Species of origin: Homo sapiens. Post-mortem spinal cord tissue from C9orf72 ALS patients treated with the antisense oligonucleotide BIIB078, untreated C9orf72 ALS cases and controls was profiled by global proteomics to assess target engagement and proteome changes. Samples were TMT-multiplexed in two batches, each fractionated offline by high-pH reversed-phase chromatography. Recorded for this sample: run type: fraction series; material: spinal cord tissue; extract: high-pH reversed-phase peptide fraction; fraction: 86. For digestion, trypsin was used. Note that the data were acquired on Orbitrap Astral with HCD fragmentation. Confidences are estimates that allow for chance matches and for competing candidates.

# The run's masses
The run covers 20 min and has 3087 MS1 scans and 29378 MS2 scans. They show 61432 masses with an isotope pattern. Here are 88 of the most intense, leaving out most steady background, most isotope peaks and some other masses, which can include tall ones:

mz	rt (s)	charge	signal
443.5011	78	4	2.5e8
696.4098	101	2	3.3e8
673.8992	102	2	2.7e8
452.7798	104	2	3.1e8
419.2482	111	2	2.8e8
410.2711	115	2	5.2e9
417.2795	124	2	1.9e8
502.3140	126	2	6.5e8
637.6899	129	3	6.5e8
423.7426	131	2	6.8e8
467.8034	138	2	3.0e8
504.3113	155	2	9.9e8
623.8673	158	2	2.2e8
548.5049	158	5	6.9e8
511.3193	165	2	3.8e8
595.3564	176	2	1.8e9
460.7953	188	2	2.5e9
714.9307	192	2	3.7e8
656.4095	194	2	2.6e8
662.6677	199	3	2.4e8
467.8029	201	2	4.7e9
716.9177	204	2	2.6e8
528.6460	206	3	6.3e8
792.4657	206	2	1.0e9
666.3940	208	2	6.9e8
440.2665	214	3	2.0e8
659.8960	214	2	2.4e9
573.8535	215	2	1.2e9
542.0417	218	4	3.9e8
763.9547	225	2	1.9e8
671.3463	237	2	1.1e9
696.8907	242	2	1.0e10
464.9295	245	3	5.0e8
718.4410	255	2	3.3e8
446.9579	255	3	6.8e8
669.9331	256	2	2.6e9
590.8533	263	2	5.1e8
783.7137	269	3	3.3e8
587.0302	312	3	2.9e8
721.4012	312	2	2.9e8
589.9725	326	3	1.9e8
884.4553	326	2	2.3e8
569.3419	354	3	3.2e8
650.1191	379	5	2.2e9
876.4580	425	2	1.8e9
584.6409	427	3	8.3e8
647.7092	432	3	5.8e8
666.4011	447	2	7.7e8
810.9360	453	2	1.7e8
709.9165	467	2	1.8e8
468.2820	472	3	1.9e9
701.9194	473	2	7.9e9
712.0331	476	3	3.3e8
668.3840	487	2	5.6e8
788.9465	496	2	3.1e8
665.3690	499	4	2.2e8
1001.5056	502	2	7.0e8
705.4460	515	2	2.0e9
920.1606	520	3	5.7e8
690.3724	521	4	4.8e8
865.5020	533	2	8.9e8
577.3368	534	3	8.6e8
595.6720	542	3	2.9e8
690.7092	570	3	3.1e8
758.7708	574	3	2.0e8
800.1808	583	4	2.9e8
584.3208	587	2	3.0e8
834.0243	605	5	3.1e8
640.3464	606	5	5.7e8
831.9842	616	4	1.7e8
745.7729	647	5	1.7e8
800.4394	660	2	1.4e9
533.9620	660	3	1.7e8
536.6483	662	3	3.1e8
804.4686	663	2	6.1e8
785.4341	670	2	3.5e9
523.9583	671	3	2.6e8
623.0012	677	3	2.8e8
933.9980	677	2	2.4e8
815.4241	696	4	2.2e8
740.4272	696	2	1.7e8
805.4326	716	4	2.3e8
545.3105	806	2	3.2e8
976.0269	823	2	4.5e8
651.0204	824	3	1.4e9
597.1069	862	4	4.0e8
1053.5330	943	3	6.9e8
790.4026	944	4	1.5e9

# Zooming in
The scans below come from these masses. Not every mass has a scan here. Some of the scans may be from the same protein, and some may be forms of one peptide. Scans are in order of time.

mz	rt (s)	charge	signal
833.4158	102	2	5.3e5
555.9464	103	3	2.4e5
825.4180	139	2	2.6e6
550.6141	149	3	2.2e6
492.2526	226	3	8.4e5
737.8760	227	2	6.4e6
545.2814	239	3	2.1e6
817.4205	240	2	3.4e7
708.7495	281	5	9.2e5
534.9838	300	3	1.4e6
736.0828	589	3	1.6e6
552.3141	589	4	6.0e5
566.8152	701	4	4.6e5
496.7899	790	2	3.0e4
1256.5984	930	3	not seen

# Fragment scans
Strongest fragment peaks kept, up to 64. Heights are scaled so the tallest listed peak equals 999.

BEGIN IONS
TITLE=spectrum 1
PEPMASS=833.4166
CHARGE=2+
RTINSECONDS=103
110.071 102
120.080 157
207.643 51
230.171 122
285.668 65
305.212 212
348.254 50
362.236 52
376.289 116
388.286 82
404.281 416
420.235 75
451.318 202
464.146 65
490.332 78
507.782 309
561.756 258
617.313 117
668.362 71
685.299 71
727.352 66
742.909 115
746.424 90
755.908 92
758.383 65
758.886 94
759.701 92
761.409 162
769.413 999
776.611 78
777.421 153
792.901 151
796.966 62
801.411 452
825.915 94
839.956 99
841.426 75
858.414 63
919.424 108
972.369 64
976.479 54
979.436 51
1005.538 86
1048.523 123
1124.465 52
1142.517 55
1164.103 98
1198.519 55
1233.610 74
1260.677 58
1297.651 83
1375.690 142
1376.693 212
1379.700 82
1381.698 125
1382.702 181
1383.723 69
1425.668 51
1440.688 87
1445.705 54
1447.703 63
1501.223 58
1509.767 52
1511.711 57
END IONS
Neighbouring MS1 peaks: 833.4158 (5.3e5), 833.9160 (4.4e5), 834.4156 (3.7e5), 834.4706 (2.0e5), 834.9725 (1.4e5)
Peptide call: (+304.21)-VNQDM(+15.99)C(+57.02)M(+15.99)K(+304.21), 0.90
Protein: Lambda-crystallin homolog (CRYL1, Q9Y2S2)
Explained peaks: 801.41 [prec-64^2+], 404.28 [b1], 305.21 [cleaved tag], 451.32 [y1], 761.41 [b4], 376.29 [a1], 490.33 [a2], 841.43 [y4-64], 758.38 [y3]

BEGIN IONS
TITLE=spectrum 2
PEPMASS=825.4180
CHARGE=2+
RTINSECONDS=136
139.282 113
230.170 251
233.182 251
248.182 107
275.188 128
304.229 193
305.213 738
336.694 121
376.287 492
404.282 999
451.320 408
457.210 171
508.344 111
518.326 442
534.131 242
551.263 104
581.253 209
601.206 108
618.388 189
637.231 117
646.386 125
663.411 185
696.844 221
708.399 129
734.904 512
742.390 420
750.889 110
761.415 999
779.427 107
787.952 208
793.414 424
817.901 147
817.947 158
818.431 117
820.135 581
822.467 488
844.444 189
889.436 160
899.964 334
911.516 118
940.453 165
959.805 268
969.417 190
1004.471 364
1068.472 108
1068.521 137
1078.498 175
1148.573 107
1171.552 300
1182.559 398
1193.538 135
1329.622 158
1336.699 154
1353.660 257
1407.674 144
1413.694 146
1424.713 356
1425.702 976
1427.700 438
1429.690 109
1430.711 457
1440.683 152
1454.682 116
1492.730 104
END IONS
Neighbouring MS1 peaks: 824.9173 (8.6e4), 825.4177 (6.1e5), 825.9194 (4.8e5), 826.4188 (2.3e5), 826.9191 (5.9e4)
Compared with scan 1, this peptide measures about 16.00 Da lighter. Shared peaks include scan 1's b1, b4 and y1. Shifted by that mass: that scan's y3 to 742.39.
Peptide call: (+304.21)-VNQDM(+15.99)C(+57.02)MK(+304.21), 0.98
Protein: Lambda-crystallin homolog (CRYL1, Q9Y2S2)
Explained peaks: 404.28 [b1], 761.42 [b4], 305.21 [cleaved tag], 376.29 [a1], 518.33 [b2], 742.39 [y3], 451.32 [y1], 1182.56 [y7-64], 1004.47 [y5], 844.44 [b5-64], 618.39 [a3], 940.45 [y5-64], 889.44 [y4], 1068.52 [y6-64], 646.39 [b3], 1068.47 [b6]

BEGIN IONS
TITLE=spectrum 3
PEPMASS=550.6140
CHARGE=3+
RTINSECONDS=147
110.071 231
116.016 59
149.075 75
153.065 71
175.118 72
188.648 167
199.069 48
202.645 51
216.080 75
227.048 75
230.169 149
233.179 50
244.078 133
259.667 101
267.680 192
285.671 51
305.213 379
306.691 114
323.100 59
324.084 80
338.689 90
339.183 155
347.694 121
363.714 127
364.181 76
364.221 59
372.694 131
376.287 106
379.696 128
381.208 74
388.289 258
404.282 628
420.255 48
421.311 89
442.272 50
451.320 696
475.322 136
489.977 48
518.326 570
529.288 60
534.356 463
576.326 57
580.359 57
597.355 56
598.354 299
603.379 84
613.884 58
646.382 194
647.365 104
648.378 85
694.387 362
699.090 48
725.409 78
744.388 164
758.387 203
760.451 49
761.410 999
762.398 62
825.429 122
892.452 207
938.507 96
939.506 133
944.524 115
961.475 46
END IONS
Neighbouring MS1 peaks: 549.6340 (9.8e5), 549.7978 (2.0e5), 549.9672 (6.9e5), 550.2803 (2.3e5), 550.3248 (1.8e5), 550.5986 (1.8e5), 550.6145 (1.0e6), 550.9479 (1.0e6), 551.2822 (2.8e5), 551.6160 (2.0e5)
The same neutral mass as scan 2, in a different charge state and at about the same time. A modification may sit on another residue here, which would move the fragments between the two sites. Recurring here: scan 2's b1, b2, b3, b4 and y1.
Peptide call: (+304.21)-VNQDMC(+57.02)M(+15.99)K(+304.21), 0.99
Protein: Lambda-crystallin homolog (CRYL1, Q9Y2S2)
Explained peaks: 761.41 [b4], 451.32 [y1], 404.28 [b1], 518.33 [b2], 534.36 [y2-64], 305.21 [cleaved tag], 694.39 [y3-64], 598.35 [y2], 892.45 [b5], 758.39 [y3], 646.38 [b3], 744.39 [b4-17], 379.70 [y3^2+], 825.43 [y4-64], 347.69 [y3-64^2+], 376.29 [a1]

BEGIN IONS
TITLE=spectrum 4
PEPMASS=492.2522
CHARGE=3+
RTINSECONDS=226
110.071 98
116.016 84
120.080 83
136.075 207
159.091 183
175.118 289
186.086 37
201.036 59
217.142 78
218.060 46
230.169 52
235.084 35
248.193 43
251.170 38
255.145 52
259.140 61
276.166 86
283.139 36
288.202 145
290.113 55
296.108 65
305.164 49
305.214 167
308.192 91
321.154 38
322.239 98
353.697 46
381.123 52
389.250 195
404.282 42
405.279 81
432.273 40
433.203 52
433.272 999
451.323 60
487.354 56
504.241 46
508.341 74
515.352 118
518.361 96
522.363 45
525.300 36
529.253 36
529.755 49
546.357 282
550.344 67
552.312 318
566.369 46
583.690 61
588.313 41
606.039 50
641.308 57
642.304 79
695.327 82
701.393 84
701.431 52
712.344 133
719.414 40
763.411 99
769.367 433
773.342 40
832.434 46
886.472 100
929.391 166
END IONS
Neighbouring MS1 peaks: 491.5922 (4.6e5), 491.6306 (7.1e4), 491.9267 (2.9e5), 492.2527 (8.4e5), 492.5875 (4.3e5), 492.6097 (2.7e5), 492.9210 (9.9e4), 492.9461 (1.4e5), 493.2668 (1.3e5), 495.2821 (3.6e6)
Peptide call: (+304.21)-QLC(+57.02)GC(+57.02)YLTR, 0.99
Protein: Trimethyllysine dioxygenase, mitochondrial (TMLHE, Q9NVH6)
Explained peaks: 433.27 [b1], 769.37 [y6], 552.31 [y4], 175.12 [y1], 546.36 [b2], 136.08 [immonium Y], 389.25 [y3], 305.21 [cleaved tag], 929.39 [y7], 712.34 [y5], 763.41 [b4], 518.36 [a2], 276.17 [y2], 405.28 [a1], 259.14 [y2-17], 381.12 [internal-GC(+57.02)Y], 218.06 [internal-C(+57.02)G]

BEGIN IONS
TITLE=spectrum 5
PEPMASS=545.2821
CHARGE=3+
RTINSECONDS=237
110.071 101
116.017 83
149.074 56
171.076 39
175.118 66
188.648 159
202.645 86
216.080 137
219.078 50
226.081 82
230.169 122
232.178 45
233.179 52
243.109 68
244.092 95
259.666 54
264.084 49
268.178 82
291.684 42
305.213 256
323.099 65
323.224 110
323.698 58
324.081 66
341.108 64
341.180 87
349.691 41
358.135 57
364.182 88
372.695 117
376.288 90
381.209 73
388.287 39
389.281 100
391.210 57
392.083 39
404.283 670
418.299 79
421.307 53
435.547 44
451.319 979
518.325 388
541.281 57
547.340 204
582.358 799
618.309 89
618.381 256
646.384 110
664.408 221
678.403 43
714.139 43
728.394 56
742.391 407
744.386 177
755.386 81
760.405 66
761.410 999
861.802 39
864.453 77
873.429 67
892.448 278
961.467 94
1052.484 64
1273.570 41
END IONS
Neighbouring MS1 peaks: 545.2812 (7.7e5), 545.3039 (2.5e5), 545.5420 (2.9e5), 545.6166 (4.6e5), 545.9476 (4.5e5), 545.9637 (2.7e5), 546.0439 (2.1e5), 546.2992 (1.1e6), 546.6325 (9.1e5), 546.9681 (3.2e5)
Relative to scan 3, this peptide measures about 16.00 Da lighter. The peaks in common include scan 3's b1, b2, b3, b4, b5 and y1. Moved by the same mass: scan 3's y2 to 582.36, y3 to 742.39.
Peptide call: (+304.21)-VNQDMC(+57.02)MK(+304.21), 0.99
Protein: Lambda-crystallin homolog (CRYL1, Q9Y2S2)
Explained peaks: 761.41 [b4], 451.32 [y1], 582.36 [y2], 404.28 [b1], 742.39 [y3], 518.33 [b2], 892.45 [b5], 305.21 [cleaved tag], 744.39 [b4-17], 646.38 [b3], 244.09 [internal-QD], 376.29 [a1], 864.45 [a5], 243.11 [internal-NQ], 873.43 [y4], 1052.48 [b6], 358.14 [internal-NQD], 291.68 [y2^2+]

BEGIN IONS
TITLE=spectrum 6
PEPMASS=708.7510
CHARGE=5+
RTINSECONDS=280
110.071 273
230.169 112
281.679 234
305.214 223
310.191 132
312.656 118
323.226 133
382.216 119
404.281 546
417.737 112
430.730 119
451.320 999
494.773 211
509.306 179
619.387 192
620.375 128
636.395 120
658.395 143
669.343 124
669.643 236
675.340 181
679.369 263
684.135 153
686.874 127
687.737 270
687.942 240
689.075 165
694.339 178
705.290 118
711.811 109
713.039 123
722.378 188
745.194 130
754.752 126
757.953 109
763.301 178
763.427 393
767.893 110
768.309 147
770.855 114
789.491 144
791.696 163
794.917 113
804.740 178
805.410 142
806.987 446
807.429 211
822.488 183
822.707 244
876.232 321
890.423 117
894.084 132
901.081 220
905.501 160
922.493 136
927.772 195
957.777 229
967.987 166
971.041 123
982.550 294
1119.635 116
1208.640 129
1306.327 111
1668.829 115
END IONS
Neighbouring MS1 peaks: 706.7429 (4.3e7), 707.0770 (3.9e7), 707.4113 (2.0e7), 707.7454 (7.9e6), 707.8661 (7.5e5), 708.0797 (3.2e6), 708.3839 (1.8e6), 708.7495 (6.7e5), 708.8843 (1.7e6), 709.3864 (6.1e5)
Peptide call: (+304.21)-VPFDAATLHTSTAMAAQ(+0.98)HGMDDDGRGQK(+304.21) picked at isotope +2, 0.60; or (+304.21)-VPFDAATLHTSTAMAAQHGMDDDGRGQK(+304.21) picked at isotope +3, 0.15; or (+304.21)-VPFDAATLHTSTAMAAQHGMDDDGRGQ(+0.98)K(+304.21) picked at isotope +2, 0.10
A deamidated peptide is hard to tell from a heavier isotope of the unmodified one.
Protein: Gelsolin (GSN, Q3SX14, Bos taurus), a common contaminant
Explained peaks, assuming the first: 451.32 [y1], 404.28 [b1], 763.43 [b4], 110.07 [immonium H], 679.37 [b10^2+], 281.68 [y2-17^2+], 305.21 [cleaved tag], 905.50 [b6], 310.19 [y3-17^2+], 636.40 [y3], 1119.64 [b8]

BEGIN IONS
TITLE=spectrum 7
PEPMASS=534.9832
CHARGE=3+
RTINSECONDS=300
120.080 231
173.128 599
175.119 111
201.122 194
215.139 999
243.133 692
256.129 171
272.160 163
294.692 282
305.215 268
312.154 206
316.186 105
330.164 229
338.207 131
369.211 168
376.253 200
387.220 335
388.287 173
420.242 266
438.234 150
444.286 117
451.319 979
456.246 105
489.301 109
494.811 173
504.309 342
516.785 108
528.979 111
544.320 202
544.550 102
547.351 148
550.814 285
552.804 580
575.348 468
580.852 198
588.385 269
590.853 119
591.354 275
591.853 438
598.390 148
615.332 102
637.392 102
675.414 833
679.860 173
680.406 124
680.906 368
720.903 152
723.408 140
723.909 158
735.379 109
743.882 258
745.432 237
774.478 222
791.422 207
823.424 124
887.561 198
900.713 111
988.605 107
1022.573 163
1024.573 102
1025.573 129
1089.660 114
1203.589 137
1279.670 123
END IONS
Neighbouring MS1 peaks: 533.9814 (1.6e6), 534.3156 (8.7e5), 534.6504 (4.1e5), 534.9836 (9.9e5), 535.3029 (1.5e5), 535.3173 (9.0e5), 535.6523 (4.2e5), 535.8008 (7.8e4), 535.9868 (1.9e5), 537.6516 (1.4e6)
Peptide call: LESIATTLVSHK(+304.21), 0.99
Protein: Rabankyrin-5 (ANKFY1, Q9P2R3)
Explained peaks: 215.14 [a2], 451.32 [y1], 675.41 [y3], 243.13 [b2], 173.13 [internal-SI-28], 680.91 [y10^2+], 387.22 [internal-IATT], 294.69 [y2^2+], 588.39 [y2], 305.22 [cleaved tag], 745.43 [y11^2+], 330.16 [b3], 774.48 [y4], 312.15 [b3-18], 580.85 [y8^2+], 887.56 [y5], 201.12 [internal-SI], 494.81 [y6^2+], 272.16 [internal-SIA], 338.21 [y3^2+], 444.29 [y5^2+], 1089.66 [y7], 528.98 [prec-18^3+], 988.61 [y6], 316.19 [internal-TTL], 637.39 [y9^2+], 615.33 [b6]

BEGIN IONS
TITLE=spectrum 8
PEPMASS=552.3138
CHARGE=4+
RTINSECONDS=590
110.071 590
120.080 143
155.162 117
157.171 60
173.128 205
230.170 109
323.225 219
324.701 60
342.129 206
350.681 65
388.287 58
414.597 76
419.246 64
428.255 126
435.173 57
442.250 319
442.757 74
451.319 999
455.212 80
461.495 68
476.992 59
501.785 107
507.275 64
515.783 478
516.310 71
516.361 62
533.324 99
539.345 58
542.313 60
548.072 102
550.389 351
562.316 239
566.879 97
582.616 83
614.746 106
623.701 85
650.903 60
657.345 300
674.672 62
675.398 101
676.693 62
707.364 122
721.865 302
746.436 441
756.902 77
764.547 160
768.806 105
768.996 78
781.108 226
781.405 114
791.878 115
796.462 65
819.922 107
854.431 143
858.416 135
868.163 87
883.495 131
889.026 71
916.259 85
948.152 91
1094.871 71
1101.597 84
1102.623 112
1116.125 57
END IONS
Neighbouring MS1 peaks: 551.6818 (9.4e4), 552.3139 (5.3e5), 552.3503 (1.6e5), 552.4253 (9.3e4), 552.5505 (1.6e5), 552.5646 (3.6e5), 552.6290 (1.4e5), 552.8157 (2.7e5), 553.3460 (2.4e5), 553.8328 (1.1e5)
Peptide call: (+304.21)-LDVNHFAPDELTVK(+304.21), 0.99
Protein: Heat shock protein beta-1 (HSPB1, P04792)
Explained peaks: 451.32 [y1], 110.07 [immonium H], 515.78 [b6^2+], 746.44 [b4], 550.39 [y2], 442.25 [b5^2+], 721.87 [b10^2+], 657.35 [b9^2+], 342.13 [internal-PDE], 120.08 [immonium F], 883.50 [b5], 819.92 [b12-18^2+], 533.32 [b2], 1101.60 [b7], 455.21 [internal-PDEL], 507.28 [b6-17^2+]

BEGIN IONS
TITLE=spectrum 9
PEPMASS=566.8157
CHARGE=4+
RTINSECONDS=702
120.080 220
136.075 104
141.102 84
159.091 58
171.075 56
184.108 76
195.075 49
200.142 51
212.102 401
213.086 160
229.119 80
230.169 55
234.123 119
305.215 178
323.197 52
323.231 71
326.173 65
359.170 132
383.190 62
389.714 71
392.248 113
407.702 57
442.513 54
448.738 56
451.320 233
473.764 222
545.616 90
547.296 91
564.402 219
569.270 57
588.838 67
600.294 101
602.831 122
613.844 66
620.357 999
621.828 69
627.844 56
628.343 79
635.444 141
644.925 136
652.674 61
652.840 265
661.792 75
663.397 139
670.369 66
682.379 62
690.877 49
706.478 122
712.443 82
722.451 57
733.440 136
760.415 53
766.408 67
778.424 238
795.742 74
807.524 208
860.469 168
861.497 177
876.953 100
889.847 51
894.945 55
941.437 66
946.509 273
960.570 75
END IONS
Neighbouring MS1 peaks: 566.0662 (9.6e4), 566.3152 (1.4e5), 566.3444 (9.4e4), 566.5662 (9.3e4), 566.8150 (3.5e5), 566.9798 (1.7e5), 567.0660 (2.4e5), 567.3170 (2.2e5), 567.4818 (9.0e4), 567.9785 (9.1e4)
Peptide call: (+304.21)-SLDIQVPNFPADET(-18.01)K(+304.21), 0.45; or (+304.21)-SLDIQVPNFPADE(-18.01)TK(+304.21), 0.30; or (+304.21)-SLDIQVPNFPAD(-18.01)ETK(+304.21), 0.15
The doubt is over which residue is modified.
Protein: Glutamine--tRNA ligase (QARS1, P47897)
Explained peaks, assuming the first: 620.36 [b3], 212.10 [internal-PN], 946.51 [y6], 652.84 [y9^2+], 778.42 [y4], 451.32 [y1], 473.76 [y6^2+], 120.08 [immonium F], 305.22 [cleaved tag], 861.50 [b5], 213.09 [internal-ET(-18.01)], 663.40 [y3], 733.44 [b4], 359.17 [internal-PNF], 392.25 [b1], 547.30 [y7^2+], 229.12 [internal-LD], 184.11 [internal-PN-28], 960.57 [b6], 389.71 [y4^2+], 766.41 [y11^2+], 760.42 [y4-18], 323.20 [y3-18^2+], 195.08 [internal-ET(-18.01)-18]

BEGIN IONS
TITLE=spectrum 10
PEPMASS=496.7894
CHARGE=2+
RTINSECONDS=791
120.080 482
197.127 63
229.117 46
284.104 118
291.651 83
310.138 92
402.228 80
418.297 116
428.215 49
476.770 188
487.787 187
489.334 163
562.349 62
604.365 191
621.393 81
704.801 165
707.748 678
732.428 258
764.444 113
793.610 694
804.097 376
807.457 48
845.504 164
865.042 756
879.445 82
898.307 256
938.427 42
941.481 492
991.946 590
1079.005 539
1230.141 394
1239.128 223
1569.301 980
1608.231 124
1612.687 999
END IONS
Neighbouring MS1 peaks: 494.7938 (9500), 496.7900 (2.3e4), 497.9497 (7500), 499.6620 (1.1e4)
Peptide call: no reliable match

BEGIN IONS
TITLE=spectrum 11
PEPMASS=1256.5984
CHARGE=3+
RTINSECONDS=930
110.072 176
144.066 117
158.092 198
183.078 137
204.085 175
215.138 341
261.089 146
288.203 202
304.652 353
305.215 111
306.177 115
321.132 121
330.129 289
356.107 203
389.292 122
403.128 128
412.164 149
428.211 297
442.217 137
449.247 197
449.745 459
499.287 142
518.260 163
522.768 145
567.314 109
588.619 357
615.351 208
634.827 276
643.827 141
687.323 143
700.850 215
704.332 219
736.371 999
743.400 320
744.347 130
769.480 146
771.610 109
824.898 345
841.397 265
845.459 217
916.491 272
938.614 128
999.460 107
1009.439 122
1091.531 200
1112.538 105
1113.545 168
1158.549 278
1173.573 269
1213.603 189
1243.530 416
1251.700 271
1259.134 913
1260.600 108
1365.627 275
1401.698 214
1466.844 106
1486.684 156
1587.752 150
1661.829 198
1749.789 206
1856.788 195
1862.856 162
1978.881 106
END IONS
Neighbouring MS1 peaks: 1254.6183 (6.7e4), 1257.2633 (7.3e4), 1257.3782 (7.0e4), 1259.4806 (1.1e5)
Peptide call: (+304.21)-FYQTAEELNASTLMNYC(+57.02)AEIIASHWDDLR picked at isotope +2, 0.85
Protein: Rabankyrin-5 (ANKFY1, Q9P2R3)
Explained peaks: 743.40 [b3], 1173.57 [b7], 841.40 [y6], 704.33 [y5], 615.35 [b2], 288.20 [y2], 158.09 [y1-17], 110.07 [immonium H], 1113.55 [y9 13C], 518.26 [y4], 1862.86 [y15], 305.22 [cleaved tag], 999.46 [y8], 1112.54 [y9]

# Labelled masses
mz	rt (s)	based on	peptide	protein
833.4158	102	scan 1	(+304.21)-VNQDM(+15.99)C(+57.02)M(+15.99)K(+304.21)	CRYL1
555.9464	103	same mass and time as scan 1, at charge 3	(+304.21)-VNQDM(+15.99)C(+57.02)M(+15.99)K(+304.21)	CRYL1
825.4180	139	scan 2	(+304.21)-VNQDM(+15.99)C(+57.02)MK(+304.21)	CRYL1
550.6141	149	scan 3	(+304.21)-VNQDMC(+57.02)M(+15.99)K(+304.21)	CRYL1
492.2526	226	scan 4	(+304.21)-QLC(+57.02)GC(+57.02)YLTR	TMLHE
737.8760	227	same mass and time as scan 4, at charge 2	(+304.21)-QLC(+57.02)GC(+57.02)YLTR	TMLHE
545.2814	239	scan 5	(+304.21)-VNQDMC(+57.02)MK(+304.21)	CRYL1
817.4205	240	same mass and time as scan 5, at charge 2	(+304.21)-VNQDMC(+57.02)MK(+304.21)	CRYL1
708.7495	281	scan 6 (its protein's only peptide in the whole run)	(+304.21)-VPFDAATLHTSTAMAAQ(+0.98)HGMDDDGRGQK(+304.21) picked at isotope +2 (uncertain)	GSN of Bos taurus, a contaminant (rests on one peptide)
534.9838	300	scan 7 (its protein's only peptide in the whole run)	LESIATTLVSHK(+304.21)	ANKFY1 (rests on one peptide)
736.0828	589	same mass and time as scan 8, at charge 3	(+304.21)-LDVNHFAPDELTVK(+304.21)	HSPB1
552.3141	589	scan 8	(+304.21)-LDVNHFAPDELTVK(+304.21)	HSPB1
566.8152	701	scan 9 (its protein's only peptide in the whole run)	(+304.21)-SLDIQVPNFPADET(-18.01)K(+304.21) (site uncertain)	QARS1 (rests on one peptide)
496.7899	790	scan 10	unassigned	-
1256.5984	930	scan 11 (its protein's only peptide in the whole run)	(+304.21)-FYQTAEELNASTLMNYC(+57.02)AEIIASHWDDLR picked at isotope +2	ANKFY1 (rests on one peptide)

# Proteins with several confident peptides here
- Scans 7 and 11: 2 peptides of Rabankyrin-5 (ANKFY1, Q9P2R3). These scans cover residues 170-198 and 268-279 of its 1169 residues.